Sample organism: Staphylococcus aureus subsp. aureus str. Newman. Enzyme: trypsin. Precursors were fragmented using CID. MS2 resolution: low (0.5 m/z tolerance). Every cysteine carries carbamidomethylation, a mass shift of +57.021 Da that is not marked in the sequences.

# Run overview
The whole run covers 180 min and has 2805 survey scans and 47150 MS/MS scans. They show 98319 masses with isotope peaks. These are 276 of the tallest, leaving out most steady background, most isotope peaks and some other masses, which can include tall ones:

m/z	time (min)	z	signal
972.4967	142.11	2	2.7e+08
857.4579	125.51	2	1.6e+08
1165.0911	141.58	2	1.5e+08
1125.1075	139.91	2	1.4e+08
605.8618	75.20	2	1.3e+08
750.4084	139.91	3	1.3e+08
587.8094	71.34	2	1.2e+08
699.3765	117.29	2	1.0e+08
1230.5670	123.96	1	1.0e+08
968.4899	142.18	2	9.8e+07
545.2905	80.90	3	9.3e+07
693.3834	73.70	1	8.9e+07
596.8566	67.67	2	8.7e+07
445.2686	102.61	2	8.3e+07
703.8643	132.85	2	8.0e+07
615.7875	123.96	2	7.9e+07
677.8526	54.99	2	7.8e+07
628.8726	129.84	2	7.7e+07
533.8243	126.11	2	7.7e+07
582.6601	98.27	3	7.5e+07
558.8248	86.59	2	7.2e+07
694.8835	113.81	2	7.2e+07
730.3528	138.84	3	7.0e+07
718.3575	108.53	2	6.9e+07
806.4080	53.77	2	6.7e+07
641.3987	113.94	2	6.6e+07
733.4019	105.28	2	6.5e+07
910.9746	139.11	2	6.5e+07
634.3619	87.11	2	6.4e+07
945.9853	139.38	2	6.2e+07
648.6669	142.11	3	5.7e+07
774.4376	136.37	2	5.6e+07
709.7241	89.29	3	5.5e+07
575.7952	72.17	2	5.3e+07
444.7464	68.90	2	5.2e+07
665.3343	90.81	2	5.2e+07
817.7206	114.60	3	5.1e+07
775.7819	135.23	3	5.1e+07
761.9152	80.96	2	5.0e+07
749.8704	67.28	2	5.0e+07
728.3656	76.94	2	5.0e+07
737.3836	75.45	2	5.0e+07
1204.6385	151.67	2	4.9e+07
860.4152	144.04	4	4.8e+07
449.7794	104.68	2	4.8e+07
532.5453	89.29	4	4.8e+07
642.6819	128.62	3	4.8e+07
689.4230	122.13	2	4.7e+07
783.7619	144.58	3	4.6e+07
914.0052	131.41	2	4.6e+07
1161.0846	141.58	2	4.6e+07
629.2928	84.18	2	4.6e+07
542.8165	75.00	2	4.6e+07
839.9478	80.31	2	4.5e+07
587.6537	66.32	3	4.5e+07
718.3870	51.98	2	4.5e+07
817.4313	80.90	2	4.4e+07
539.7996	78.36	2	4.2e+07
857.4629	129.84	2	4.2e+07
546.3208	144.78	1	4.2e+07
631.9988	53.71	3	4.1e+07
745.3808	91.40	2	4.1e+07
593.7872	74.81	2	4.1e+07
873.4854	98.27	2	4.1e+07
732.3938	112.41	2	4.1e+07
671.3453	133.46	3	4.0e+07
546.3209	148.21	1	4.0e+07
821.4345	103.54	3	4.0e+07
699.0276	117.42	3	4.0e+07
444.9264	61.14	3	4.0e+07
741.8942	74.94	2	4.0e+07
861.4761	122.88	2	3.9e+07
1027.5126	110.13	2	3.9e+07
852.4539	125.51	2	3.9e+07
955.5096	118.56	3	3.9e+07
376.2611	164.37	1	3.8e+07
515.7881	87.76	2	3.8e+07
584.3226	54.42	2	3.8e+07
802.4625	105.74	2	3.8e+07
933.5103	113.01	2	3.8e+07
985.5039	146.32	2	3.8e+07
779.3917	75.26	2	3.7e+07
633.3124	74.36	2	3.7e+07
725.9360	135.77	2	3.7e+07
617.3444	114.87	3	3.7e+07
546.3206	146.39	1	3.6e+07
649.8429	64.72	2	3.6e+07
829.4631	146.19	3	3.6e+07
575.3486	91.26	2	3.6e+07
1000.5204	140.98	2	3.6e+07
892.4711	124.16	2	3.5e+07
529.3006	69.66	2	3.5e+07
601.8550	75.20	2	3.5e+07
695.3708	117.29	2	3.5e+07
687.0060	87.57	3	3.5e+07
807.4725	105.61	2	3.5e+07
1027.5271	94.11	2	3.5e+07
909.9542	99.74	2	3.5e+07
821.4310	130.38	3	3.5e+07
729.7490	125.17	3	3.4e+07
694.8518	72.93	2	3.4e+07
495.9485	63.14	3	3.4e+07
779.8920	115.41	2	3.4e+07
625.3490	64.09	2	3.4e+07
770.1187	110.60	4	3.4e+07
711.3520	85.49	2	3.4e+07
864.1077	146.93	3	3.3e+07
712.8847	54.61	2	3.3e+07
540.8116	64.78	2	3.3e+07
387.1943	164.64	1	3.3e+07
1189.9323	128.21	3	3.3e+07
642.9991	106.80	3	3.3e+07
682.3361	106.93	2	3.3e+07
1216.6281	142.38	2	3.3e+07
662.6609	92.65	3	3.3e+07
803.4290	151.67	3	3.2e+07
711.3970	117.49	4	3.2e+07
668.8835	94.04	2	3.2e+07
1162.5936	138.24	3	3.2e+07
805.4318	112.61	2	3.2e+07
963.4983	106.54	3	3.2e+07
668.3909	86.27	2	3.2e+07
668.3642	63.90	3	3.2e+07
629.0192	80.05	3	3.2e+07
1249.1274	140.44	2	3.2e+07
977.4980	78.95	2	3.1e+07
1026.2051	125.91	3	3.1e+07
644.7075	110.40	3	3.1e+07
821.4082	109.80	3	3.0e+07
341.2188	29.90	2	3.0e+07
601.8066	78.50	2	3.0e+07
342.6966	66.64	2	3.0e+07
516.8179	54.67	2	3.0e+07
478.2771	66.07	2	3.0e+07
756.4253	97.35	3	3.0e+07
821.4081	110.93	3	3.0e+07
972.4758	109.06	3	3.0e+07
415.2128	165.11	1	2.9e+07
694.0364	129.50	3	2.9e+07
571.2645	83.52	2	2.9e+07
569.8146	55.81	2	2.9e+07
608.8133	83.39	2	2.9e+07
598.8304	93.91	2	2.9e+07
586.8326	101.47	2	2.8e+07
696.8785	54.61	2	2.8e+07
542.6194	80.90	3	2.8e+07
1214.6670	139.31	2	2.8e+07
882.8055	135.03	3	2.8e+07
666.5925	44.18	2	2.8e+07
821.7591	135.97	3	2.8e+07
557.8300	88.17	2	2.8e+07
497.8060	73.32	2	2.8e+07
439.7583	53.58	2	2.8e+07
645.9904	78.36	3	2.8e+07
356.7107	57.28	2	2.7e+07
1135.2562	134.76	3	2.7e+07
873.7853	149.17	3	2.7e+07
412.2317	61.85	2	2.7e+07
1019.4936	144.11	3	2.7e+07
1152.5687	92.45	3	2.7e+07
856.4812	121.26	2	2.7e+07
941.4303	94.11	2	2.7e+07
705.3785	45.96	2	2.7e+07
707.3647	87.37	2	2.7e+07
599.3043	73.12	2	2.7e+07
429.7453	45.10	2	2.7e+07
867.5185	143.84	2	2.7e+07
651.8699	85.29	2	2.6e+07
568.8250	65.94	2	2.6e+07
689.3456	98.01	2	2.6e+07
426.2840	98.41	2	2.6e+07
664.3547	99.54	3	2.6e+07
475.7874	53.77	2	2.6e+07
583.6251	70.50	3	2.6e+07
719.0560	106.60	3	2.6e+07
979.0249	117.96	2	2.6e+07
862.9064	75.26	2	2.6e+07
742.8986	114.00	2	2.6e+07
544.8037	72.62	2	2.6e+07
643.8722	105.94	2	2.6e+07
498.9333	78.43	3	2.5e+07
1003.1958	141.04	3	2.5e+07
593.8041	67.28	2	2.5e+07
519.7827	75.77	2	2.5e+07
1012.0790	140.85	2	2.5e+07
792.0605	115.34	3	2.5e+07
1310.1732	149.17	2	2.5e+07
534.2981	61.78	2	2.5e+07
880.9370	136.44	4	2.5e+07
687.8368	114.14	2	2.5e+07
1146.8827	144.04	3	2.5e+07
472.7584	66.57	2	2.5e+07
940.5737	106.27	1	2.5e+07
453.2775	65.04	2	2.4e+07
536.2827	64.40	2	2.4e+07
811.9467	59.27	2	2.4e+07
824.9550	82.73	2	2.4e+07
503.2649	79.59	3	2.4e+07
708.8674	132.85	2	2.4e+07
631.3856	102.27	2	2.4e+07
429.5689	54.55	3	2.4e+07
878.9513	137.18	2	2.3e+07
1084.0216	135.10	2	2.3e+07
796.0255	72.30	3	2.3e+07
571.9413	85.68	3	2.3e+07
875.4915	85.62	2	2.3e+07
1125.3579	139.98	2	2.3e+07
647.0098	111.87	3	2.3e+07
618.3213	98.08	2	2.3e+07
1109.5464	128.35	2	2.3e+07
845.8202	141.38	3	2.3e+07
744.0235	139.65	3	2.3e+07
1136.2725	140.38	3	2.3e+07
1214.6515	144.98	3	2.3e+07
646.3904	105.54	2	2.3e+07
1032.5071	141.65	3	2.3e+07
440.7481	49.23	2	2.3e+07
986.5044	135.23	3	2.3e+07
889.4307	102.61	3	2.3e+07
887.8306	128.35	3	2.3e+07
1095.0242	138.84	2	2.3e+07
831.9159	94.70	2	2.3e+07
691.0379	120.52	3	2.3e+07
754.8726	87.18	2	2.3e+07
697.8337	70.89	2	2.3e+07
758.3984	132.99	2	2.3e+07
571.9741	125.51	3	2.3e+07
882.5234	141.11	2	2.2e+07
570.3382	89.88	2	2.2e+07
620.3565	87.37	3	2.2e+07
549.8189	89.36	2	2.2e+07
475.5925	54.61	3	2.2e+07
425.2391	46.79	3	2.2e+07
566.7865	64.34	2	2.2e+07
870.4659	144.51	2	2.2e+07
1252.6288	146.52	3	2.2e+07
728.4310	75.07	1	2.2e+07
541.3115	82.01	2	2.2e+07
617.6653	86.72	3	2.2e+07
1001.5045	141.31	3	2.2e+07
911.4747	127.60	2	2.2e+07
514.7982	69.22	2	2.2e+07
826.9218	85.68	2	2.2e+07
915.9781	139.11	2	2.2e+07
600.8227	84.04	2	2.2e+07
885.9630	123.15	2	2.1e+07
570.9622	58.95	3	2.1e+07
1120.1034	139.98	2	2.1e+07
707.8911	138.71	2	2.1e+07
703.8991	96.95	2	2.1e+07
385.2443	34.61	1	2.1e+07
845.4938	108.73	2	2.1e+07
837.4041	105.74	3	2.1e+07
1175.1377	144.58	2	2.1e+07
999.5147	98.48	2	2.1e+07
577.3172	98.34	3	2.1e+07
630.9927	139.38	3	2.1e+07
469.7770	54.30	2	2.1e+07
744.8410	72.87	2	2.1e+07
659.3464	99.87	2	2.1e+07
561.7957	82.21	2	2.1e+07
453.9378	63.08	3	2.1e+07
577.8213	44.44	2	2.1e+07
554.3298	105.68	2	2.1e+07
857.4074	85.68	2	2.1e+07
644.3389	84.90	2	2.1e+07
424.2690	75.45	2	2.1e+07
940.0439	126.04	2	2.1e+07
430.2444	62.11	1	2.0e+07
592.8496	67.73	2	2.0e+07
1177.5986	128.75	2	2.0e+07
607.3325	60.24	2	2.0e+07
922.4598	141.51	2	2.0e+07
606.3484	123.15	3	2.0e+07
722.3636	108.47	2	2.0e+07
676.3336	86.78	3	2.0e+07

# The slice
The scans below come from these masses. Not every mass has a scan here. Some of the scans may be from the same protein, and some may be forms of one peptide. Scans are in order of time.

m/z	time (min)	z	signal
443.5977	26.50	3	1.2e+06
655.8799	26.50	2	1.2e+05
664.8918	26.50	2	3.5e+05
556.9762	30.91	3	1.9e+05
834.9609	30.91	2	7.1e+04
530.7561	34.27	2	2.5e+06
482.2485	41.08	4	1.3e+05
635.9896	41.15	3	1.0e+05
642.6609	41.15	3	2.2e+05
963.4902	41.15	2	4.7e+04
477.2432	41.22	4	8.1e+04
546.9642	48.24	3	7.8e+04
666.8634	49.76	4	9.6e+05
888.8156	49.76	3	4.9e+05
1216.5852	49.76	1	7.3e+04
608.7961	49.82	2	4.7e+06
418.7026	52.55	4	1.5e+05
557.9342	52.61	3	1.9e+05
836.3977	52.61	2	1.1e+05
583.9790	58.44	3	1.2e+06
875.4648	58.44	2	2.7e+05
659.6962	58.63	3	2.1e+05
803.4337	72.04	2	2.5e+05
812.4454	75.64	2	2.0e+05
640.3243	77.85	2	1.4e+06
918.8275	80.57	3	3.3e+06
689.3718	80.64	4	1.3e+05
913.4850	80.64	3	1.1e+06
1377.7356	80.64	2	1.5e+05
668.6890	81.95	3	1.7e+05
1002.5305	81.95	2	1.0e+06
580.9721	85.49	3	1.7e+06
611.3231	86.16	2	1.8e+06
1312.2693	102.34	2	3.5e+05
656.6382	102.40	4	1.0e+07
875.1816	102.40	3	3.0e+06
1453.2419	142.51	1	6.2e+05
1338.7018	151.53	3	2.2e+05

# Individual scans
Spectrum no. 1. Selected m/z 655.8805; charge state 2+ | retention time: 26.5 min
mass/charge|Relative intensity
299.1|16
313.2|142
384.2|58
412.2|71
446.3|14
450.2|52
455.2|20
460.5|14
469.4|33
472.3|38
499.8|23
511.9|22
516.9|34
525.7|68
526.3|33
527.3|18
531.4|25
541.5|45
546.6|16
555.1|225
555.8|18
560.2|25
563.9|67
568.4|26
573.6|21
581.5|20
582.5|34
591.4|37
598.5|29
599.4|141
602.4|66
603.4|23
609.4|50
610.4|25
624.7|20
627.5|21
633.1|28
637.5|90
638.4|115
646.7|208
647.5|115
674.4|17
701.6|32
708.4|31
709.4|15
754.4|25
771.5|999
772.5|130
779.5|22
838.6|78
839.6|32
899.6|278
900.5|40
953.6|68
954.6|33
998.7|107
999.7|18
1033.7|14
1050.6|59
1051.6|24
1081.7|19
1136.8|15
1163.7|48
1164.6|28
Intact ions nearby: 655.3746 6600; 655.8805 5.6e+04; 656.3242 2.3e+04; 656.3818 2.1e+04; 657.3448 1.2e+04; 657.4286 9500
Ion assignments: 446.3 (y4) | 771.5 (y7 +PNN) | 899.6 (y8 +K) | 998.7 (y9 +V) | 563.9 (y10^2 +Q) | 599.4 (y11^2 +A) | 313.2 (b3 +IAQ) | 412.2 (b4 +V) | 637.5 (b6 +KP) | 1136.8 (b11) | 754.4 (y7-NH3) | 555.1 (y10-H2O^2) | 384.2 (a4) | 646.7 (p-H2O^2) | 772.5 (y7 13C) | 900.5 (y8 13C) | 999.7 (y9 13C)
Candidates, best first:
1) IAQVKPNNTGIR	confident, 99%
Source protein: Bifunctional autolysin (atl, P0C5Z8)

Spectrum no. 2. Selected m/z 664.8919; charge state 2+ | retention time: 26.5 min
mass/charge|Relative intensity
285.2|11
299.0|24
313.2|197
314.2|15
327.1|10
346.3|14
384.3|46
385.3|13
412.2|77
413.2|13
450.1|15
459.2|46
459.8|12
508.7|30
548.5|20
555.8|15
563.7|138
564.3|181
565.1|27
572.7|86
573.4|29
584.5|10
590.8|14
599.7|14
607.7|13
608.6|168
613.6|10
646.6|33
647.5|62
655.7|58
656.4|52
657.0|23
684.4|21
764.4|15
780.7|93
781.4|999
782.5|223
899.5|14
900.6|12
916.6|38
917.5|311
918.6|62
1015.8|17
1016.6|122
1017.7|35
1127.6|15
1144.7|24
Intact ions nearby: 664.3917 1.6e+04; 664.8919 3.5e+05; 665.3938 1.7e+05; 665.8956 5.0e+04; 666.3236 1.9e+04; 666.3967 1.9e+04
Relative to scan 1, this peptide measures about 18.02 Da heavier. Shared peaks include that scan's b3 and b4. Shifted by that mass, divided by the ion's charge: scan 1's y8 to 917.5, y9 to 1016.6, y11^2 to 608.6.
Ion assignments: 684.4 (y6) | 781.4 (y7 +P) | 917.5 (y8 +K(+8)) | 459.2 (y8^2) | 1016.6 (y9 +V) | 608.6 (y11^2 +AQ) | 313.2 (b3 +IAQ) | 412.2 (b4 +V) | 548.5 (b5 +K(+8)) | 285.2 (a3) | 384.3 (a4) | 572.7 (y10^2 or b11^2) | 413.2 (b4 13C) | 782.5 (y7 13C) | 918.6 (y8 13C) | 1017.7 (y9 13C)
Candidates, best first:
1) IAQVK(+8)PNNTGIR(+10)	confident, 99%
Source protein: Bifunctional autolysin (atl, P0C5Z8)

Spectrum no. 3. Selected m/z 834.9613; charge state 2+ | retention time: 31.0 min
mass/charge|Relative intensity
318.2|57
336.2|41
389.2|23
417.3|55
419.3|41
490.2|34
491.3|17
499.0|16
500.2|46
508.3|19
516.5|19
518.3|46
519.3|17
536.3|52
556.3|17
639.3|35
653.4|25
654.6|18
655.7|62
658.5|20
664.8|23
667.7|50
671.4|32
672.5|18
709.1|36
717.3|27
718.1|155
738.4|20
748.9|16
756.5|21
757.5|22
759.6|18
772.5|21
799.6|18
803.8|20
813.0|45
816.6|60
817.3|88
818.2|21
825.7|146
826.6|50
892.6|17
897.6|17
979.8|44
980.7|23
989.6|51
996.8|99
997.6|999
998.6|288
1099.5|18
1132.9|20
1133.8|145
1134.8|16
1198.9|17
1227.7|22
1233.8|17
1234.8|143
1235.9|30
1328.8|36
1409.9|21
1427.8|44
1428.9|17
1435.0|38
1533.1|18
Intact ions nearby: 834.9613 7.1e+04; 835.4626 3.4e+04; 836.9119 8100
Ion assignments: 671.4 (y6) | 772.5 (y7 +T) | 997.6 (y9 +PQ) | 1133.8 (y10 +K(+8)) | 1234.8 (y11 +T) | 1435.0 (y13 +TV) | 718.1 (y13^2) | 336.2 (b3 +AYT) | 536.3 (b5 +VT) | 1227.7 (b11) | 1328.8 (b12 +T) | 1427.8 (b13 +V) | 653.4 (y6-H2O) | 709.1 (y13-H2O^2) | 318.2 (b3-H2O) | 417.3 (b4-H2O) | 518.3 (b5-H2O) | 1409.9 (b13-H2O) | 825.7 (p-H2O^2) | 519.3 (b5-H2O 13C) | 1134.8 (y10 13C) | 1235.9 (y11 13C) | 1428.9 (b13 13C)
Candidates, best first:
1) AYTVTK(+8)PQTTQTVSK(+8)	confident, 99%
Source protein: Bifunctional autolysin (atl, P0C5Z8)

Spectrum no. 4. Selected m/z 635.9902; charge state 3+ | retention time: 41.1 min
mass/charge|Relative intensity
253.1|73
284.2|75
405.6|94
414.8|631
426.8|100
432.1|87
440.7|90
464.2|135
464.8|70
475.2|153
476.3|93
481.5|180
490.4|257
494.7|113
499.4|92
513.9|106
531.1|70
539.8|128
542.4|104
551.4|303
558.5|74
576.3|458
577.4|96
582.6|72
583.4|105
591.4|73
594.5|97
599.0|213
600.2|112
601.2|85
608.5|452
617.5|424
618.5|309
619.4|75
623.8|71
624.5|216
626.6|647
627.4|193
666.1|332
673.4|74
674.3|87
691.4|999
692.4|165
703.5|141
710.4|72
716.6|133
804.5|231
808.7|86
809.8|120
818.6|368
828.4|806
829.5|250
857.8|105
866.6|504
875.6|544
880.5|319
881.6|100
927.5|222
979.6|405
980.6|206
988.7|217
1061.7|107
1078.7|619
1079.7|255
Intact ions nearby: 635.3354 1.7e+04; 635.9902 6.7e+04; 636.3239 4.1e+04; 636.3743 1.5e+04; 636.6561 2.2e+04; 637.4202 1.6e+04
Ion assignments: 475.2 (y4) | 576.3 (y5 +T) | 691.4 (y6 +D) | 828.4 (y7 +H) | 414.8 (y7^2) | 927.5 (y8 +V) | 513.9 (y9^2 +V) | 599.0 (y11^2 +GI) | 818.6 (y15^2) | 710.4 (b7) | 880.5 (b9 +GI) | 440.7 (b9^2) | 979.6 (b10 +V) | 490.4 (b10^2) | 1078.7 (b11 +V) | 608.5 (b12^2 +H) | 666.1 (b13^2 +D) | 716.6 (b14^2 +T) | 866.6 (b17^2 +AND) | 558.5 (y5-H2O) | 673.4 (y6-H2O) | 674.3 (y6-NH3) | 253.1 (b3-H2O) | 481.5 (b10-H2O^2) | 539.8 (b11^2 or b16^3) | 577.4 (y5 13C) | 829.5 (y7 13C) | 881.6 (b9 13C) | 980.6 (b10 13C) | 1079.7 (b11 13C)
Candidates, best first:
1) NGVGRPEGIVVHDTANDR	confident, 99%
Source protein: Bifunctional autolysin (atl, P0C5Z8)

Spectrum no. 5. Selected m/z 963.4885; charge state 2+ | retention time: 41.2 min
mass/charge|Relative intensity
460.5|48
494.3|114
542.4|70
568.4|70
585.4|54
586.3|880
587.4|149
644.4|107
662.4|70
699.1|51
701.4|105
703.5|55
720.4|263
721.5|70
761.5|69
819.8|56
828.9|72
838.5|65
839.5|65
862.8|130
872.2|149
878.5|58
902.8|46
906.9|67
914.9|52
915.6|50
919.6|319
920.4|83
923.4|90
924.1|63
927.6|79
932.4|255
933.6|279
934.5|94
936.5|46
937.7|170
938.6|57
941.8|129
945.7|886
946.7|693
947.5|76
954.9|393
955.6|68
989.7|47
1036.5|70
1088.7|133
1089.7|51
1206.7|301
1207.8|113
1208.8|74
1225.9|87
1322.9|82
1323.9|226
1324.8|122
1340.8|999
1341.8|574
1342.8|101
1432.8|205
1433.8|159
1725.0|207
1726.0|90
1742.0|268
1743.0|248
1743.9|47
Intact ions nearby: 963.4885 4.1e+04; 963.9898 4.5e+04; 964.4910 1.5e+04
Ion assignments: 586.3 (y5) | 701.4 (y6 +D) | 838.5 (y7 +H) | 937.7 (y8 +V) | 1036.5 (y9 +V) | 1206.7 (y11 +GI) | 1432.8 (y13 +PE) | 494.3 (b5) | 720.4 (b7 +PE) | 989.7 (b10 +GIV) | 1088.7 (b11 +V) | 1340.8 (b13 +HD) | 1742.0 (b17) | 568.4 (y5-H2O) | 919.6 (y8-H2O) | 703.5 (b7-NH3) | 1322.9 (b13-H2O) | 1725.0 (b17-NH3) | 954.9 (p-H2O^2) | 587.4 (y5 13C) | 721.5 (b7 13C) | 920.4 (y8-H2O 13C) | 938.6 (y8 13C) | 1089.7 (b11 13C) | 1207.8 (y11 13C) | 1341.8 (b13 13C) | 1433.8 (y13 13C) | 1726.0 (b17-NH3 13C) | 1743.0 (b17 13C)
Candidates, best first:
1) NGVGR(+10)PEGIVVHDTANDR(+10)	confident, 99%
Source protein: Bifunctional autolysin (atl, P0C5Z8)

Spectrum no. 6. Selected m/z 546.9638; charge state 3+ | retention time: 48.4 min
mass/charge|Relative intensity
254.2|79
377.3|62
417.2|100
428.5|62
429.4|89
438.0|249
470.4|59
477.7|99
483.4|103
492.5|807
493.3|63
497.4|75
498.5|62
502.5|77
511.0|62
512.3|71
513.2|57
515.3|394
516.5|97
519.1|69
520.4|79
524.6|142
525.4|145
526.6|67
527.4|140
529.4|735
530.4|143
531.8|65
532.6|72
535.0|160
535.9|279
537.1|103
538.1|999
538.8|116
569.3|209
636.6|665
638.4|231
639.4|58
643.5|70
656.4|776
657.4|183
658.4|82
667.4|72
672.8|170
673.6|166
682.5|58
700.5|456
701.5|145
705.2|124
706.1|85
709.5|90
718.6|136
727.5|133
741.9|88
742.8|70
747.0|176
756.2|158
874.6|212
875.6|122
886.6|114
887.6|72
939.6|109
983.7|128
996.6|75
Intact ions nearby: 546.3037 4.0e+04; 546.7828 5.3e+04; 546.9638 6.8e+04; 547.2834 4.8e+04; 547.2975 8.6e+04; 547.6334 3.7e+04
Ion assignments: 515.3 (y5) | 643.5 (y6 +K) | 700.5 (y7 +G) | 886.6 (y8 +W) | 983.7 (y9 +P) | 492.5 (y9^2) | 535.9 (y10^2 +S) | 741.9 (y14^2) | 254.2 (b2 +RP) | 569.3 (b5 +SPM) | 656.4 (b6 +S) | 377.3 (b7^2 +P) | 939.6 (b8 +W) | 470.4 (b8^2) | 996.6 (b9 +G) | 718.6 (b13^2) | 747.0 (b14^2 +G) | 497.4 (y5-H2O) | 682.5 (y7-H2O) | 638.4 (b6-H2O) | 709.5 (b13-H2O^2) | 657.4 (b6 13C) | 701.5 (y7 13C) | 887.6 (y8 13C)
Candidates, best first:
1) RPSPMSPWGKPTLGK	confident, 99%
Source protein: Large ribosomal subunit protein uL2 (rplB, A6QJ89)

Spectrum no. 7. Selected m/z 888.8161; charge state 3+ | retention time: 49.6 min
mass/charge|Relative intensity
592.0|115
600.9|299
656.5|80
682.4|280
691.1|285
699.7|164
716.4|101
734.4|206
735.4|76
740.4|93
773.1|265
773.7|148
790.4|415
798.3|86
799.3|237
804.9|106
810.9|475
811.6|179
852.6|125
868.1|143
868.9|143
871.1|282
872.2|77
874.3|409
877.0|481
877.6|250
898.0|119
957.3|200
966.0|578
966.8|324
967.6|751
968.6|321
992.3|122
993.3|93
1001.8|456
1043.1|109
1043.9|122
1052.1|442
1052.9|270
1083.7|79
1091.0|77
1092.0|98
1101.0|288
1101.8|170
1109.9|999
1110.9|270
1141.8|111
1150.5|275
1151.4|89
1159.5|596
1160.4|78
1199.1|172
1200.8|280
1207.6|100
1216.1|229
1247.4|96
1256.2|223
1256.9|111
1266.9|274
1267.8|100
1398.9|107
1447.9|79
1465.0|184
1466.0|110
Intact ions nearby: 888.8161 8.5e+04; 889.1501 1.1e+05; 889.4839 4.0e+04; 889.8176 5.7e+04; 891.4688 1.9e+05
Ion assignments: 682.4 (y6) | 1200.8 (y11) | 1398.9 (y13 +PT) | 799.3 (y15^2 +PT) | 966.0 (y18^2 +K(+8)PT) | 1001.8 (y19^2 +A) | 1052.1 (y20^2 +T) | 1109.9 (y21^2 +D) | 740.4 (y21^3) | 1159.5 (y22^2 +V) | 1216.1 (y23^2 +L) | 810.9 (y23^3) | 734.4 (b7) | 1266.9 (b12) | 1465.0 (b14 +PT) | 992.3 (b19^2) | 1091.0 (b21^2 +PT) | 1141.8 (b22^2 +T) | 1199.1 (b23^2 +N) | 716.4 (b7-H2O) | 1447.9 (b14-NH3) | 852.6 (b8-H2O or y8-H2O) | 898.0 (y17^2 or b17^2) | 967.6 (y9 or b9) | 735.4 (b7 13C) | 1267.8 (b12 13C) | 1466.0 (b14 13C)
Candidates, best first:
1) AYLVDTAK(+8)PTPTPTPK(+8)PSTPTTNNK(+8)	confident, 99%
Source protein: a variant or close relative of Bifunctional autolysin (atl, P0C5Z8)

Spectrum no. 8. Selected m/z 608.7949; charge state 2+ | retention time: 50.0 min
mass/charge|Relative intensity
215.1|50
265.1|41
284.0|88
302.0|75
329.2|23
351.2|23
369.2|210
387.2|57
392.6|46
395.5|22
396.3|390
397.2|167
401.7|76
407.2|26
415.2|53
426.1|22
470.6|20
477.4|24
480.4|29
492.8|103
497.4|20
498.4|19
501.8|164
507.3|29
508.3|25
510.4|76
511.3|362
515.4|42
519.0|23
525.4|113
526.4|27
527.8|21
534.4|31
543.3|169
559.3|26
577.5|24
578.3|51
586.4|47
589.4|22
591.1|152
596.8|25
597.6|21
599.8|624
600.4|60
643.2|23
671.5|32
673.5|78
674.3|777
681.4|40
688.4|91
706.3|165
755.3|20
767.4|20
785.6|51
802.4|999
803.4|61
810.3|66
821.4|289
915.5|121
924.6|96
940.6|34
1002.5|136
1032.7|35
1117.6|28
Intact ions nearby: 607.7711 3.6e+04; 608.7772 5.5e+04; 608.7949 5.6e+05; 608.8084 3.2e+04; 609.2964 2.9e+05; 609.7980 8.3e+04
Ion assignments: 396.3 (y3 +PNR(+10)) | 511.3 (y4 +D) | 674.3 (y5 +Y) | 802.4 (y6 +Q) | 401.7 (y6^2) | 915.5 (y7 +I) | 1002.5 (y8 +S) | 501.8 (y8^2) | 1117.6 (y9 +D) | 559.3 (y9^2) | 215.1 (b2 +VD) | 302.0 (b3 +S) | 415.2 (b4 +I) | 543.3 (b5 +Q) | 706.3 (b6 +Y) | 821.4 (b7 +D) | 492.8 (y8-H2O^2) | 284.0 (b3-H2O) | 525.4 (b5-H2O) | 688.4 (b6-H2O) | 387.2 (a4) | 599.8 (p-H2O^2)
Candidates, best first:
1) VDSIQYDPNR(+10)	confident, 99%
Source protein: Large ribosomal subunit protein uL2 (rplB, A6QJ89)

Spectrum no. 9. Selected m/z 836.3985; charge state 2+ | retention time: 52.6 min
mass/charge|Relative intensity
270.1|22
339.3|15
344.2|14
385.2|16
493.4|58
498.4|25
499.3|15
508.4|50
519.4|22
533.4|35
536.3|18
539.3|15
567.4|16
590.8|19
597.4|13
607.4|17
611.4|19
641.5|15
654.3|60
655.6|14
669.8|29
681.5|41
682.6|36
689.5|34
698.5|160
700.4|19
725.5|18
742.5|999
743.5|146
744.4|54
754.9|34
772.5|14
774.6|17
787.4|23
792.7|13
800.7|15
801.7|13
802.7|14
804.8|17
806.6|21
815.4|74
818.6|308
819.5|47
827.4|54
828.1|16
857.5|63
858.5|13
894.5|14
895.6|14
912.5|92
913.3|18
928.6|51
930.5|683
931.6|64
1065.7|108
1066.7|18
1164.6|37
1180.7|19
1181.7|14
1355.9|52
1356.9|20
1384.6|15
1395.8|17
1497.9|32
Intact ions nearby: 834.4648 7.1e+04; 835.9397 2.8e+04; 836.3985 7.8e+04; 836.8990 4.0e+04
Ion assignments: 508.4 (y4) | 742.5 (y6 +PH) | 857.5 (y7 +D) | 928.6 (y8 +A) | 1065.7 (y9 +H) | 533.4 (y9^2) | 669.8 (y12^2 +GTD) | 698.5 (y13^2 +G) | 754.9 (y14^2 +L) | 744.4 (b7) | 815.4 (b8 +A) | 930.5 (b9 +D) | 1164.6 (b11 +PH) | 1497.9 (b14 +GYL) | 689.5 (y13-H2O^2) | 912.5 (b9-H2O) | 787.4 (a8) | 743.5 (y6 13C) | 858.5 (y7 13C) | 913.3 (b9-H2O 13C) | 931.6 (b9 13C) | 1066.7 (y9 13C)
Candidates, best first:
1) YLGGTDHADPHGYLR	confident, 99%
Source protein: Bifunctional autolysin (atl, P0C5Z8)

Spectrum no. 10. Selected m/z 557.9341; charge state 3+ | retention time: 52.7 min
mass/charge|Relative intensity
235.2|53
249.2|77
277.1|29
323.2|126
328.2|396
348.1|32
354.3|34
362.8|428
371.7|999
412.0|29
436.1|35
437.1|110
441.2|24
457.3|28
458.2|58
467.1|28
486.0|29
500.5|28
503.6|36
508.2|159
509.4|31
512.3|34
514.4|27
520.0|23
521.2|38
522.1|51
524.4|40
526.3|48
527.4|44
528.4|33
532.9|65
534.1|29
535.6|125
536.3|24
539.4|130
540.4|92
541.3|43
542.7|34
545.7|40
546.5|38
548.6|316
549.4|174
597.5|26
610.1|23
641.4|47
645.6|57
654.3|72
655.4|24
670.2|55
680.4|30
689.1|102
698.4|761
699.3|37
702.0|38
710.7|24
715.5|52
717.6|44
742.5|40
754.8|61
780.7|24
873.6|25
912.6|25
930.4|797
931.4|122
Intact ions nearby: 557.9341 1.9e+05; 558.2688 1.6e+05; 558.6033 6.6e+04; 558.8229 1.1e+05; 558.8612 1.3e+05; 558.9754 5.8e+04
Same neutral mass as scan 9, in a different charge state and at about the same time. Shared peaks include that scan's b9, y4, y6 and y13^2.
Ion assignments: 508.2 (y4) | 323.2 (y5^2 +H) | 742.5 (y6 +P) | 371.7 (y6^2) | 641.4 (y11^2) | 698.4 (y13^2 +GG) | 277.1 (b2 +YL) | 930.4 (b9) | 249.2 (a2) | 509.4 (y4 13C) | 931.4 (b9 13C)
Candidates, best first:
1) YLGGTDHADPHGYLR	confident, 99%
Source protein: Bifunctional autolysin (atl, P0C5Z8)

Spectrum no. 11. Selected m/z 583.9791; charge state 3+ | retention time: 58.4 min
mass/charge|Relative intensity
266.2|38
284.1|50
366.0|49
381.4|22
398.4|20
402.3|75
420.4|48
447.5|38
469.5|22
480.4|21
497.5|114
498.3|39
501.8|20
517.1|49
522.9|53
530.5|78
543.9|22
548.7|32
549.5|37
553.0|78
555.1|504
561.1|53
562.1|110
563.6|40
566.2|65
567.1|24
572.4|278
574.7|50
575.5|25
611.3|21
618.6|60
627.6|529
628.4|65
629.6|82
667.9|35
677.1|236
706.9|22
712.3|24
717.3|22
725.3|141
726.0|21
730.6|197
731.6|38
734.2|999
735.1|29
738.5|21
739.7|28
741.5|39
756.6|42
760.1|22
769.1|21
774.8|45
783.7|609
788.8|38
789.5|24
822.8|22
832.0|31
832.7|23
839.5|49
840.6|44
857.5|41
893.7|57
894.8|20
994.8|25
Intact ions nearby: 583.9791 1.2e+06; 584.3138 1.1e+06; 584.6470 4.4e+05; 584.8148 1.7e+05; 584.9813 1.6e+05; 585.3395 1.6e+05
Ion assignments: 402.3 (y4) | 530.5 (y5 +K) | 629.6 (y6 +V) | 730.6 (y7 +T) | 893.7 (y8 +Y) | 447.5 (y8^2) | 562.1 (y10^2 +QT) | 627.6 (y11^2 +M) | 677.1 (y12^2 +V) | 734.2 (y13^2 +N) | 783.7 (y14^2 +V) | 832.0 (y15^2 +P) | 555.1 (y15^3) | 398.4 (b4) | 497.5 (b5 +V) | 756.6 (b7 +MQ) | 857.5 (b8 +T) | 725.3 (y13-H2O^2) | 480.4 (b5-NH3) | 498.3 (b5 13C) | 731.6 (y7 13C) | 894.8 (y8 13C)
Candidates, best first:
1) SPVNVMQTYTVKPGTK	confident, 99%
Source protein: Bifunctional autolysin (atl, P0C5Z8)

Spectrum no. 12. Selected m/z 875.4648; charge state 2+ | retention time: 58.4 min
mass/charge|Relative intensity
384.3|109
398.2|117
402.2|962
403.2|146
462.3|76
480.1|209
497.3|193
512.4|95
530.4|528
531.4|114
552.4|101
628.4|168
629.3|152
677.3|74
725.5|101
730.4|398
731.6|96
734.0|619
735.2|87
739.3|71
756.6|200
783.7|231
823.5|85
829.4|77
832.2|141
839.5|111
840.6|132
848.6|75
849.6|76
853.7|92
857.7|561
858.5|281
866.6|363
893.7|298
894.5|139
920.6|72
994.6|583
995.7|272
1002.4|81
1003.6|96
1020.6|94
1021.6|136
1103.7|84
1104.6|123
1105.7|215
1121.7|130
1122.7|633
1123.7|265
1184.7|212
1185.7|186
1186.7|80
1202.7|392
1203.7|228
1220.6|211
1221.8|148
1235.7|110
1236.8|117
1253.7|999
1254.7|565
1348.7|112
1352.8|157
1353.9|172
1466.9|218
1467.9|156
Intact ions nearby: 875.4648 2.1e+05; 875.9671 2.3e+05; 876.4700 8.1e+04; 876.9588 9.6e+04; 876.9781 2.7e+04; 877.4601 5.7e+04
The same neutral mass as scan 11, in a different charge state and at about the same time. Recurring here: scan 11's y4, y5, y7, y8, y12^2, y13^2, y14^2 and y15^2.
Ion assignments: 402.2 (y4) | 530.4 (y5 +K) | 730.4 (y7 +TV) | 893.7 (y8 +Y) | 994.6 (y9 +T) | 1122.7 (y10 +Q) | 1253.7 (y11 +M) | 1352.8 (y12 +V) | 677.3 (y12^2) | 1466.9 (y13 +N) | 734.0 (y13^2) | 783.7 (y14^2 +V) | 832.2 (y15^2 +P) | 398.2 (b4) | 497.3 (b5 +V) | 628.4 (b6 +M) | 756.6 (b7 +Q) | 857.7 (b8 +T) | 1020.6 (b9 +Y) | 1121.7 (b10 +T) | 1220.6 (b11 +V) | 1348.7 (b12 +K) | 384.3 (y4-H2O) | 512.4 (y5-H2O) | 1105.7 (y10-NH3) | 1235.7 (y11-H2O) | 480.1 (b5-NH3) | 739.3 (b7-NH3) | 839.5 (b8-H2O) | 1002.4 (b9-H2O) | 1003.6 (b9-NH3) | 1103.7 (b10-H2O) | 1202.7 (b11-H2O) | 829.4 (a8) | 1104.6 (b10-NH3 or y10-H2O) | 866.6 (p-H2O^2) | 403.2 (y4 13C) | 531.4 (y5 13C) | 731.6 (y7 13C) | 858.5 (b8 13C) | 894.5 (y8 13C) | 995.7 (y9 13C) | 1123.7 (y10 13C) | 1203.7 (b11-H2O 13C) | 1221.8 (b11 13C) | 1254.7 (y11 13C) | 1467.9 (y13 13C)
Candidates, best first:
1) SPVNVMQTYTVKPGTK	confident, 99%
Source protein: Bifunctional autolysin (atl, P0C5Z8)

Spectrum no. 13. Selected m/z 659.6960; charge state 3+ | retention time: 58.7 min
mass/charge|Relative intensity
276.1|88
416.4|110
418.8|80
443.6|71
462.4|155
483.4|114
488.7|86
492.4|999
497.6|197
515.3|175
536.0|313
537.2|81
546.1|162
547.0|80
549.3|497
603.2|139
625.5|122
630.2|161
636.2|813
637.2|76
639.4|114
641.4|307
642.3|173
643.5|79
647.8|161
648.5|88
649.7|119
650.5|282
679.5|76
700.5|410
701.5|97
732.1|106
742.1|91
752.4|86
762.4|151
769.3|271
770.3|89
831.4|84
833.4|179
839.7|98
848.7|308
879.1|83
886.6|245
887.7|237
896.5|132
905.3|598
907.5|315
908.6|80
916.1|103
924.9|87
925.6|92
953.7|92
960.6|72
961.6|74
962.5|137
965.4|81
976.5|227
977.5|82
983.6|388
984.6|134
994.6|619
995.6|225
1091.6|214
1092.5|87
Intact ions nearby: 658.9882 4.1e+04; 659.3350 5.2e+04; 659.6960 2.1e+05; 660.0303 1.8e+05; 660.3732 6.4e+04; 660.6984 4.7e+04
Relative to scan 6, this peptide measures about 338.20 Da heavier. Shared peaks include scan 6's y5, y7, y8, y9, y9^2, y10^2 and y14^2. Shifted by that mass, divided by the ion's charge: that scan's b5 to 907.5 (b9 here), b6 to 994.6 (b10 here), b8^2 to 639.4 (b12^2 here), b14^2 to 916.1 (b18^2 here).
Ion assignments: 515.3 (y5) | 700.5 (y7 +GK) | 886.6 (y8 +W) | 443.6 (y8^2) | 983.6 (y9 +P) | 492.4 (y9^2) | 536.0 (y10^2 +S) | 742.1 (y14^2) | 848.7 (y16^2 +GR) | 905.3 (y17^2 +I) | 953.7 (y18^2 +P) | 636.2 (y18^3) | 679.5 (b7) | 907.5 (b9 +PM) | 994.6 (b10 +S) | 1091.6 (b11 +P) | 639.4 (b12^2 +W) | 732.1 (b14^2 +GK) | 916.1 (b18^2) | 625.5 (y6-H2O) | 976.5 (b10-H2O) | 701.5 (y7 13C) | 908.6 (b9 13C) | 977.5 (b10-H2O 13C) | 984.6 (y9 13C) | 995.6 (b10 13C) | 1092.5 (b11 13C)
Candidates, best first:
1) APIGRPSPMSPWGKPTLGK	confident, 99%
Source protein: Large ribosomal subunit protein uL2 (rplB, A6QJ89)

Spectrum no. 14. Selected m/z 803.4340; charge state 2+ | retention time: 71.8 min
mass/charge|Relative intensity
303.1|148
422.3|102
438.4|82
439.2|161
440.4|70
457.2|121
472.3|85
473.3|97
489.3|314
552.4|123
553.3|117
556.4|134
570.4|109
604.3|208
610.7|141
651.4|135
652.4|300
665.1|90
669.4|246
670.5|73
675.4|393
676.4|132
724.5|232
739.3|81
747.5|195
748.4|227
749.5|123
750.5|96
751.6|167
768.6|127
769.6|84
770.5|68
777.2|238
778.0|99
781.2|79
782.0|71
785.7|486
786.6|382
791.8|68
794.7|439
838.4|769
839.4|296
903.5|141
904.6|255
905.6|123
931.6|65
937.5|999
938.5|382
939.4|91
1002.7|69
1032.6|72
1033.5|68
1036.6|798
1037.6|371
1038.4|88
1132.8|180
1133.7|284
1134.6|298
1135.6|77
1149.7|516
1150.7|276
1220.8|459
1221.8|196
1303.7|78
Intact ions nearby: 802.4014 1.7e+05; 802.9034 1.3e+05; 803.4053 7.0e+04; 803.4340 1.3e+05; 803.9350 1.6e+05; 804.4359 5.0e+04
Ion assignments: 303.1 (y2 +KR) | 489.3 (y4 +GE) | 604.3 (y5 +D) | 675.4 (y6 +A) | 838.4 (y7 +Y) | 937.5 (y8 +V) | 1036.6 (y9 +V) | 1149.7 (y10 +L) | 1220.8 (y11 +A) | 724.5 (y13^2 +NI) | 457.2 (b5) | 570.4 (b6 +L) | 669.4 (b7 +V) | 768.6 (b8 +V) | 931.6 (b9 +Y) | 1002.7 (b10 +A) | 1303.7 (b13 +DGE) | 472.3 (y4-NH3) | 439.2 (b5-H2O) | 552.4 (b6-H2O) | 651.4 (b7-H2O) | 652.4 (b7-NH3) | 794.7 (p-H2O^2) | 670.5 (b7 13C) | 676.4 (y6 13C) | 839.4 (y7 13C) | 938.5 (y8 13C) | 1037.6 (y9 13C) | 1150.7 (y10 13C) | 1221.8 (y11 13C)
Candidates, best first:
1) SANIALVVYADGEKR	confident, 99%
Source protein: Large ribosomal subunit protein uL2 (rplB, A6QJ89)

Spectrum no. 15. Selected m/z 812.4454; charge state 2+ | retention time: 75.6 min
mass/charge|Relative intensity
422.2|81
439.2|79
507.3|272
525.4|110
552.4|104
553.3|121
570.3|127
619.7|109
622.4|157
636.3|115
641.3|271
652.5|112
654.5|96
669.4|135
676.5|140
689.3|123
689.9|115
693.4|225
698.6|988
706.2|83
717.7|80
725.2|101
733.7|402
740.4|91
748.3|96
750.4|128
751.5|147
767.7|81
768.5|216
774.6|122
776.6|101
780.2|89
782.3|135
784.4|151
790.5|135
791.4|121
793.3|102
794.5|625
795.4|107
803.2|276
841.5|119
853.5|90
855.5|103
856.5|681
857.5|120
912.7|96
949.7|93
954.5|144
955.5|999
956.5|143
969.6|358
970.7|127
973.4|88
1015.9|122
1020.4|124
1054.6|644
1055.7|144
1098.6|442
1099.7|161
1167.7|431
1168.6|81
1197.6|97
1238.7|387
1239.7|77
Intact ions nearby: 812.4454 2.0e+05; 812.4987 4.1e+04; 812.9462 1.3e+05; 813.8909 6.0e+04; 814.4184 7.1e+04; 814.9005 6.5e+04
Against scan 14, the neutral mass is about 18.02 Da heavier. Shared peaks include scan 14's b6, b7 and b8. Moved by the same mass: scan 14's y4 to 507.3, y5 to 622.4, y6 to 693.4, y7 to 856.5, y8 to 955.5.
Ion assignments: 507.3 (y4) | 622.4 (y5 +D) | 693.4 (y6 +A) | 856.5 (y7 +Y) | 955.5 (y8 +V) | 1054.6 (y9 +V) | 1167.7 (y10 +L) | 1238.7 (y11 +A) | 733.7 (y13^2 +NI) | 570.3 (b6) | 669.4 (b7 +V) | 768.5 (b8 +V) | 439.2 (b5-H2O) | 552.4 (b6-H2O) | 553.3 (b6-NH3) | 750.4 (b8-H2O) | 676.5 (y12^2 or y6-NH3) | 857.5 (y7 13C) | 956.5 (y8 13C) | 1055.7 (y9 13C) | 1168.6 (y10 13C) | 1239.7 (y11 13C)
Candidates, best first:
1) SANIALVVYADGEK(+8)R(+10)	confident, 99%
Source protein: Large ribosomal subunit protein uL2 (rplB, A6QJ89)

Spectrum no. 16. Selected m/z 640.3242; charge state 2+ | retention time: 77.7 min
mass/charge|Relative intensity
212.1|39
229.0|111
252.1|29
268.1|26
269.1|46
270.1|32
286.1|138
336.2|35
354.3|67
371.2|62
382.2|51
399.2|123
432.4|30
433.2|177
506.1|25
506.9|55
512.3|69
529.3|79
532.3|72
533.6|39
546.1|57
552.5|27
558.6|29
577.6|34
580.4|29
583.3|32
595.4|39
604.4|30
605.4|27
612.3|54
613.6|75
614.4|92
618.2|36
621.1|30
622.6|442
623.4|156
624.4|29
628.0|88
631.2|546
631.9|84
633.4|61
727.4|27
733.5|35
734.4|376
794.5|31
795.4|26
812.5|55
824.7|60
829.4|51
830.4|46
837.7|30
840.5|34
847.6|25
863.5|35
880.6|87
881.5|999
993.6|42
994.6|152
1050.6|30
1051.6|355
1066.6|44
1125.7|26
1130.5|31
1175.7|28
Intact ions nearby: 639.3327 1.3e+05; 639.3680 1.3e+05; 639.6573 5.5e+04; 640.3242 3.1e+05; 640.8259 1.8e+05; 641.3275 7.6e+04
Ion assignments: 433.2 (y3 +YDK(+8)) | 532.3 (y4 +V) | 633.4 (y5 +T) | 734.4 (y6 +T) | 881.5 (y7 +F) | 994.6 (y8 +L) | 1051.6 (y9 +G) | 583.3 (y10^2 +N) | 229.0 (b2 +NN) | 286.1 (b3 +G) | 399.2 (b4 +L) | 1125.7 (b10) | 252.1 (y2-H2O) | 863.5 (y7-H2O) | 212.1 (b2-NH3) | 268.1 (b3-H2O) | 269.1 (b3-NH3) | 382.2 (b4-NH3) | 529.3 (b5-NH3) | 829.4 (b8-H2O) | 371.2 (a4) | 631.2 (p-H2O^2)
Candidates, best first:
1) NNGLFTTVYDK(+8)	confident, 99%
Source protein: Bifunctional autolysin (atl, P0C5Z8)

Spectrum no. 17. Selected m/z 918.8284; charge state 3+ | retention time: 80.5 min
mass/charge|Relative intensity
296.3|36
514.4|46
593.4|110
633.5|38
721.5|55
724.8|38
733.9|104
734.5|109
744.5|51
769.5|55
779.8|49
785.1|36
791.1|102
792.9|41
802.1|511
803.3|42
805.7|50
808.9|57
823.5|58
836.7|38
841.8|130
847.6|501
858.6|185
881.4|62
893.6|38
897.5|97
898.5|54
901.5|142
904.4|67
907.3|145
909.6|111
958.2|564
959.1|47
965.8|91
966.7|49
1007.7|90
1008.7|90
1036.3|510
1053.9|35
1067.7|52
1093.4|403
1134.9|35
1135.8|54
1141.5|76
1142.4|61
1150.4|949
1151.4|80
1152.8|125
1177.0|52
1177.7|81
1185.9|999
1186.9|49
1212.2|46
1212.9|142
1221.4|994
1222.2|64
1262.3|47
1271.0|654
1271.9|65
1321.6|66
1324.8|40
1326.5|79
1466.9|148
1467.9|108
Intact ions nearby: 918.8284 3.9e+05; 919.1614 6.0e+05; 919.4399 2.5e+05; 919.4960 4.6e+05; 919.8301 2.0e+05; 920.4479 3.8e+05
Ion assignments: 633.5 (y5) | 734.5 (y6 +T) | 897.5 (y7 +Y) | 1067.7 (y9 +GL) | 1466.9 (y13) | 733.9 (y13^2) | 802.1 (y14^2 +K(+8)) | 858.6 (y15^2 +I) | 958.2 (y17^2 +AQ) | 1007.7 (y18^2 +V) | 1036.3 (y19^2 +G) | 1093.4 (y20^2 +N) | 1150.4 (y21^2 +N) | 1185.9 (y22^2 +A) | 791.1 (y22^3) | 1221.4 (y23^2 +A) | 1271.0 (y24^2 +V) | 847.6 (y24^3) | 1321.6 (y25^2 +T) | 881.4 (y25^3) | 1152.8 (b12) | 514.4 (y4-H2O) | 296.3 (b3-H2O) | 823.5 (b9-NH3) | 893.6 (b10-H2O) | 1134.9 (b12-H2O) | 1135.8 (b12-NH3) | 898.5 (y7 13C) | 1467.9 (y13 13C)
Candidates, best first:
1) LTVAANNGVAQIK(+8)PTNSGLYTTVYDK(+8)	confident, 99%
Source protein: Bifunctional autolysin (atl, P0C5Z8)

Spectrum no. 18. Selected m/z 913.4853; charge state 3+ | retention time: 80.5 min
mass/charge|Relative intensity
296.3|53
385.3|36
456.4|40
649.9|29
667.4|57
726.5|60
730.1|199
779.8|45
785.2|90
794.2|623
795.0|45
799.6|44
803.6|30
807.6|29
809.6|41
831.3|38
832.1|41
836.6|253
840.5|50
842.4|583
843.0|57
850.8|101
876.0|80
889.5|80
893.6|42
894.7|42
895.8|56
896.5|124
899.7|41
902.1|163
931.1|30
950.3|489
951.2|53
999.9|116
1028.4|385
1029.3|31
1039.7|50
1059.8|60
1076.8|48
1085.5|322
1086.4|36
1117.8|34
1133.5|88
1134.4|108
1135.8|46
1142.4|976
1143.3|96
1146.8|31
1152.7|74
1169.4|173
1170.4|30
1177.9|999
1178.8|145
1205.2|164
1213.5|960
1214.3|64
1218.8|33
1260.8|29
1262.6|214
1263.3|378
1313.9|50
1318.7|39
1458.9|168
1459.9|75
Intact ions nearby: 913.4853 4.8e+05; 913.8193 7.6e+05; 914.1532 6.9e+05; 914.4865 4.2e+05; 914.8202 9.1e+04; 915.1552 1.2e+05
Relative to scan 17, this peptide measures about 16.03 Da lighter. The peaks in common include scan 17's b12. Shifted by that mass, divided by the ion's charge: that scan's y14^2 to 794.2, y15^2 to 850.8, y17^2 to 950.3, y18^2 to 999.9, y19^2 to 1028.4.
Ion assignments: 726.5 (y6) | 889.5 (y7 +Y) | 1260.8 (y11) | 1458.9 (y13 +PT) | 730.1 (y13^2) | 794.2 (y14^2 +K) | 850.8 (y15^2 +I) | 950.3 (y17^2 +AQ) | 999.9 (y18^2 +V) | 1028.4 (y19^2 +G) | 1085.5 (y20^2 +N) | 1142.4 (y21^2 +N) | 1177.9 (y22^2 +A) | 1213.5 (y23^2 +A) | 842.4 (y24^3 +V) | 385.3 (b4) | 456.4 (b5 +A) | 1039.7 (b11) | 1152.7 (b12 +I) | 296.3 (b3-H2O) | 893.6 (b10-H2O) | 1134.4 (b12-H2O) | 1133.5 (y21-H2O^2 or y21-NH3^2) | 1262.6 (y24^2 or b13-H2O) | 1459.9 (y13 13C)
Candidates, best first:
1) LTVAANNGVAQIKPTNSGLYTTVYDK	confident, 99%
Source protein: Bifunctional autolysin (atl, P0C5Z8)

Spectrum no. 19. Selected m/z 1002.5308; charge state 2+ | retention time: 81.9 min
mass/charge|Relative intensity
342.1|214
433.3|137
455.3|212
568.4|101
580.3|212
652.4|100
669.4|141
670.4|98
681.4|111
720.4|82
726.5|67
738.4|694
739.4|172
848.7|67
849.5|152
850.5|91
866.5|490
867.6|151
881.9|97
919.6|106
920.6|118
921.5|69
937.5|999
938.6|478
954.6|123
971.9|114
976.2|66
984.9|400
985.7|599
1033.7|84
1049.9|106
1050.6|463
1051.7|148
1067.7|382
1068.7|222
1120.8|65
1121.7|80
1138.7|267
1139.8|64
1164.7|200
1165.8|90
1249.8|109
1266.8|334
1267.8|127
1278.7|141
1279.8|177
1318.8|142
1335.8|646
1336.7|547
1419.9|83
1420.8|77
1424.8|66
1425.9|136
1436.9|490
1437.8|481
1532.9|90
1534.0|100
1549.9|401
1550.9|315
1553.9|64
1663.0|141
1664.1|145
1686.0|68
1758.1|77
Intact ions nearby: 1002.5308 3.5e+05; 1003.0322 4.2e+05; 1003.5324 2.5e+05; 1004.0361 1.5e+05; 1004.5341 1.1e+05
Ion assignments: 433.3 (y4) | 580.3 (y5 +F) | 681.4 (y6 +T) | 738.4 (y7 +G) | 866.5 (y8 +Q) | 937.5 (y9 +A) | 1050.6 (y10 +I) | 1164.7 (y11 +N) | 1278.7 (y12 +N) | 1335.8 (y13 +G) | 1436.9 (y14 +T) | 1549.9 (y15 +L) | 1663.0 (y16 +I) | 342.1 (b3 +NQV) | 455.3 (b4 +I) | 568.4 (b5 +L) | 669.4 (b6 +T) | 726.5 (b7 +G) | 954.6 (b9 +NN) | 1067.7 (b10 +I) | 1138.7 (b11 +A) | 1266.8 (b12 +Q) | 1424.8 (b14 +GT) | 1686.0 (b16 +FN) | 720.4 (y7-H2O) | 848.7 (y8-H2O) | 849.5 (y8-NH3) | 919.6 (y9-H2O) | 920.6 (y9-NH3) | 1532.9 (y15-NH3) | 652.4 (b6-NH3) | 1120.8 (b11-H2O) | 1121.7 (b11-NH3) | 1249.8 (b12-NH3) | 1553.9 (b15-H2O) | 739.4 (y7 13C) | 850.5 (y8-NH3 13C) | 867.6 (y8 13C) | 921.5 (y9-NH3 13C) | 938.6 (y9 13C) | 1051.7 (y10 13C) | 1068.7 (b10 13C) | 1139.8 (b11 13C) | 1165.8 (y11 13C) | 1267.8 (b12 13C) | 1336.7 (y13 13C) | 1437.8 (y14 13C) | 1534.0 (y15-NH3 13C) | 1550.9 (y15 13C) | 1664.1 (y16 13C)
Candidates, best first:
1) NQVILTGNNIAQGTFNATK	confident, 99%
Source protein: Bifunctional autolysin (atl, P0C5Z8)

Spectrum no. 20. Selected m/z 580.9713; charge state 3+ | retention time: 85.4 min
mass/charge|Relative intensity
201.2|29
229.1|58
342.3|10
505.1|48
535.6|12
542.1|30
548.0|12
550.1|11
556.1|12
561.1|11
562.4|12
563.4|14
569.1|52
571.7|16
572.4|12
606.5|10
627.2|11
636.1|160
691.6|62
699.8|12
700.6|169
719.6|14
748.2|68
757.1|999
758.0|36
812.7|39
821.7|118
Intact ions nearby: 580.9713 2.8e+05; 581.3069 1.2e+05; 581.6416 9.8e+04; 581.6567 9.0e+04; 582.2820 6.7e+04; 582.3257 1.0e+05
Ion assignments: none
Candidates, best first: no reliable match

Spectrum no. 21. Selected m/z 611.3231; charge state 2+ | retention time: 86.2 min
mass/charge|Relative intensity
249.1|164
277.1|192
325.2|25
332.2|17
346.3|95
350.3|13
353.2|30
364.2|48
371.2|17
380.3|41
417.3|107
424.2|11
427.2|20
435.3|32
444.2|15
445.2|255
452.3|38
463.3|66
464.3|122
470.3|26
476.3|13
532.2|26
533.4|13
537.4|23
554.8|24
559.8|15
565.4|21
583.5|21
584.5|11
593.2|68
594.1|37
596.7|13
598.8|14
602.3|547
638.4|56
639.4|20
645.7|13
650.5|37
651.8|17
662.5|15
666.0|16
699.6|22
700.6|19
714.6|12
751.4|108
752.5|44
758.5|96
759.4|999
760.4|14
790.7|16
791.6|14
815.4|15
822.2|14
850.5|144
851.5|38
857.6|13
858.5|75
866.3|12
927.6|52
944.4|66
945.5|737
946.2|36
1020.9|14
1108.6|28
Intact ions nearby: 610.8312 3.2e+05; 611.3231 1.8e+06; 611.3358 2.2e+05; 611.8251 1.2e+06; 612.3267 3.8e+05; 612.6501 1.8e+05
Ion assignments: 759.4 (y6) | 380.3 (y6^2) | 858.5 (y7 +V) | 945.5 (y8 +S) | 1108.6 (y9 +Y) | 554.8 (y9^2) | 277.1 (b2 +LY) | 364.2 (b3 +S) | 463.3 (b4 +V) | 927.6 (y8-H2O) | 464.3 (y8-H2O^2) | 346.3 (b3-H2O) | 445.2 (b4-H2O) | 249.1 (a2) | 435.3 (a4) | 602.3 (p-H2O^2) | 760.4 (y6 13C)
Candidates, best first:
1) LYSVPWGTYK(+8)	confident, 99%
Source protein: Bifunctional autolysin (atl, P0C5Z8)

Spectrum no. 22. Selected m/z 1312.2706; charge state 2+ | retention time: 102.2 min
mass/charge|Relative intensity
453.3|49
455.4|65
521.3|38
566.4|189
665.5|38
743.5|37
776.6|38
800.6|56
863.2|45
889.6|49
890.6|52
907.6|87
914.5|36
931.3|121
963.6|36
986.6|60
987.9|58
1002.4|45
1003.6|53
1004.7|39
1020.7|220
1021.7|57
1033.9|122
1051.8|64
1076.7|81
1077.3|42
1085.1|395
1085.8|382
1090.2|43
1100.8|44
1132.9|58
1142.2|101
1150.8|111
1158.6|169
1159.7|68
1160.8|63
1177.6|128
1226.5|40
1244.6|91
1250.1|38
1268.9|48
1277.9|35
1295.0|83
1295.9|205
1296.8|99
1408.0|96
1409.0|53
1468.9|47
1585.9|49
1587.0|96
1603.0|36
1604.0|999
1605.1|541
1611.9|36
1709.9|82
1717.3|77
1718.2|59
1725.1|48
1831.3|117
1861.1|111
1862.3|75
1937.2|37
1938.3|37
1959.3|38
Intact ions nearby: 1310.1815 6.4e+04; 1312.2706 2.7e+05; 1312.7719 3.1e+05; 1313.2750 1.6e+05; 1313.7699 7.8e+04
Ion assignments: 800.6 (y7) | 914.5 (y8 +N) | 1051.8 (y9 +H) | 1150.8 (y10 +V) | 1408.0 (y13 +GTV) | 1604.0 (y15 +PV) | 1717.3 (y16 +I) | 1831.3 (y17 +N) | 1959.3 (y18 +Q) | 1085.1 (y20^2 +PL) | 1142.2 (y21^2 +L) | 1177.6 (y22^2 +A) | 455.4 (b5) | 665.5 (b7 +PL) | 907.6 (b9 +QN) | 1020.7 (b10 +I) | 1709.9 (b17) | 1937.2 (b19 +NI) | 1033.9 (b20^2 +E) | 1090.2 (b21^2 +L) | 1587.0 (y15-NH3) | 776.6 (b8-NH3) | 889.6 (b9-H2O) | 890.6 (b9-NH3) | 1003.6 (b10-NH3) | 1100.8 (b11-NH3) | 1004.7 (b10-NH3 13C) | 1021.7 (b10 13C) | 1409.0 (y13 13C) | 1605.1 (y15 13C) | 1718.2 (y16 13C) | 1938.3 (b19 13C)
Candidates, best first:
1) VGNALPLQNIPVGTVVHNIELK(+8)PGK(+8)	confident, 99%
Source protein: Large ribosomal subunit protein uL2 (rplB, A6QJ89)

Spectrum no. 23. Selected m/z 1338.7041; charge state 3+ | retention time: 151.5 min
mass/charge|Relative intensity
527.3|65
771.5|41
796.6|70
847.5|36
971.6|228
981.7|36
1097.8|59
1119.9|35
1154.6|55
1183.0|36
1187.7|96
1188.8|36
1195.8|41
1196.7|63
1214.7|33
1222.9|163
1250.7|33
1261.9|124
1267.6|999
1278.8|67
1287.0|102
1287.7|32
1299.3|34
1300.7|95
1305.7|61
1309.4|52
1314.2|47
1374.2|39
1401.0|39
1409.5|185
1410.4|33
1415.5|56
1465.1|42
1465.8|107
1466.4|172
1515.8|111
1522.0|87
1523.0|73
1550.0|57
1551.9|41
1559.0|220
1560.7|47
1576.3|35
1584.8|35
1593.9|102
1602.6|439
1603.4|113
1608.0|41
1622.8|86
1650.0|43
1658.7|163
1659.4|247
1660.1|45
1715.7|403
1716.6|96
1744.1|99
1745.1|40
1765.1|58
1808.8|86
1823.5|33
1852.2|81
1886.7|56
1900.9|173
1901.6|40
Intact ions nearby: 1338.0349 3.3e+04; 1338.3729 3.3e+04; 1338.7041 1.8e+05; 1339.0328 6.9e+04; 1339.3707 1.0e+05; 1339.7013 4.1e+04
Ion assignments: 1551.9 (y15) | 971.6 (y28^3) | 1550.0 (y29^2 +W) | 1765.1 (y33^2) | 1267.6 (b24^2) | 1808.8 (b34^2) | 1852.2 (b35^2 +S) | 1278.8 (y12-NH3) | 1300.7 (y25-H2O^2)
Candidates, best first:
1) SNNGLSM(ox)VPWGTK(+8)NQVILTGNNIAQGTFNATK(+8)QVSVGK(+8)	leaning, 65%
Source protein: Bifunctional autolysin (atl, P0C5Z8), if the peptide is right

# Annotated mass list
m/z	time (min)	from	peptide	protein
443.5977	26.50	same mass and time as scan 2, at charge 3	IAQVK(+8)PNNTGIR(+10)	atl
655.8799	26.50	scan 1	IAQVKPNNTGIR	atl
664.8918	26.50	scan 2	IAQVK(+8)PNNTGIR(+10)	atl
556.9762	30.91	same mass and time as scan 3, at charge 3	AYTVTK(+8)PQTTQTVSK(+8)	atl
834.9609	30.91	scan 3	AYTVTK(+8)PQTTQTVSK(+8)	atl
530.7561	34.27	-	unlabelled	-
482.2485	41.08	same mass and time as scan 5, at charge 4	NGVGR(+10)PEGIVVHDTANDR(+10)	atl
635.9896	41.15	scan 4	NGVGRPEGIVVHDTANDR	atl
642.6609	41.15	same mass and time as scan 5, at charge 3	NGVGR(+10)PEGIVVHDTANDR(+10)	atl
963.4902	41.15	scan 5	NGVGR(+10)PEGIVVHDTANDR(+10)	atl
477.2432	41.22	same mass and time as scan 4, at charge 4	NGVGRPEGIVVHDTANDR	atl
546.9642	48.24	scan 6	RPSPMSPWGKPTLGK	rplB
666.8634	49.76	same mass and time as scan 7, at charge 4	AYLVDTAK(+8)PTPTPTPK(+8)PSTPTTNNK(+8)	a variant or close relative of atl
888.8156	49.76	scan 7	AYLVDTAK(+8)PTPTPTPK(+8)PSTPTTNNK(+8)	a variant or close relative of atl
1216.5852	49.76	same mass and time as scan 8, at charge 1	VDSIQYDPNR(+10)	rplB
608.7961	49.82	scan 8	VDSIQYDPNR(+10)	rplB
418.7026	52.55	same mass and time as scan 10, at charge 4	YLGGTDHADPHGYLR	atl
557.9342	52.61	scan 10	YLGGTDHADPHGYLR	atl
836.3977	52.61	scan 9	YLGGTDHADPHGYLR	atl
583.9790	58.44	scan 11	SPVNVMQTYTVKPGTK	atl
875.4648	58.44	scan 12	SPVNVMQTYTVKPGTK	atl
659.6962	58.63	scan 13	APIGRPSPMSPWGKPTLGK	rplB
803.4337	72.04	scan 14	SANIALVVYADGEKR	rplB
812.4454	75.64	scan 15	SANIALVVYADGEK(+8)R(+10)	rplB
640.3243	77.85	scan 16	NNGLFTTVYDK(+8)	atl
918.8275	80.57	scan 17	LTVAANNGVAQIK(+8)PTNSGLYTTVYDK(+8)	atl
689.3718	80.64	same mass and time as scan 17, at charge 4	LTVAANNGVAQIK(+8)PTNSGLYTTVYDK(+8)	atl
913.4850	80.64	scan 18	LTVAANNGVAQIKPTNSGLYTTVYDK	atl
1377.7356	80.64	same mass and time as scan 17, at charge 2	LTVAANNGVAQIK(+8)PTNSGLYTTVYDK(+8)	atl
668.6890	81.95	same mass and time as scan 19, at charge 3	NQVILTGNNIAQGTFNATK	atl
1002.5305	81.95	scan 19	NQVILTGNNIAQGTFNATK	atl
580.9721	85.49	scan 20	unlabelled	-
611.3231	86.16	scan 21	LYSVPWGTYK(+8)	atl
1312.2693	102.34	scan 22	VGNALPLQNIPVGTVVHNIELK(+8)PGK(+8)	rplB
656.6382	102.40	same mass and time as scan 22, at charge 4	VGNALPLQNIPVGTVVHNIELK(+8)PGK(+8)	rplB
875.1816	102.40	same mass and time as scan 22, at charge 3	VGNALPLQNIPVGTVVHNIELK(+8)PGK(+8)	rplB
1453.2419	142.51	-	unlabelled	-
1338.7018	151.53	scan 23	SNNGLSM(ox)VPWGTK(+8)NQVILTGNNIAQGTFNATK(+8)QVSVGK(+8) (uncertain)	atl, if the peptide is right

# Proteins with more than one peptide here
- Scans 1, 2, 3, 4, 5, 7, 9, 10, 11, 12, 16, 17, 18, 19 and 21: 10 peptides of Bifunctional autolysin (atl, P0C5Z8) or of its close relatives. Scan 23 may belong here too.
- Scans 6, 8, 13, 14, 15 and 22: 5 peptides of Large ribosomal subunit protein uL2 (rplB, A6QJ89). These scans cover residues 78-102, 126-150 and 239-257 of its 277 residues.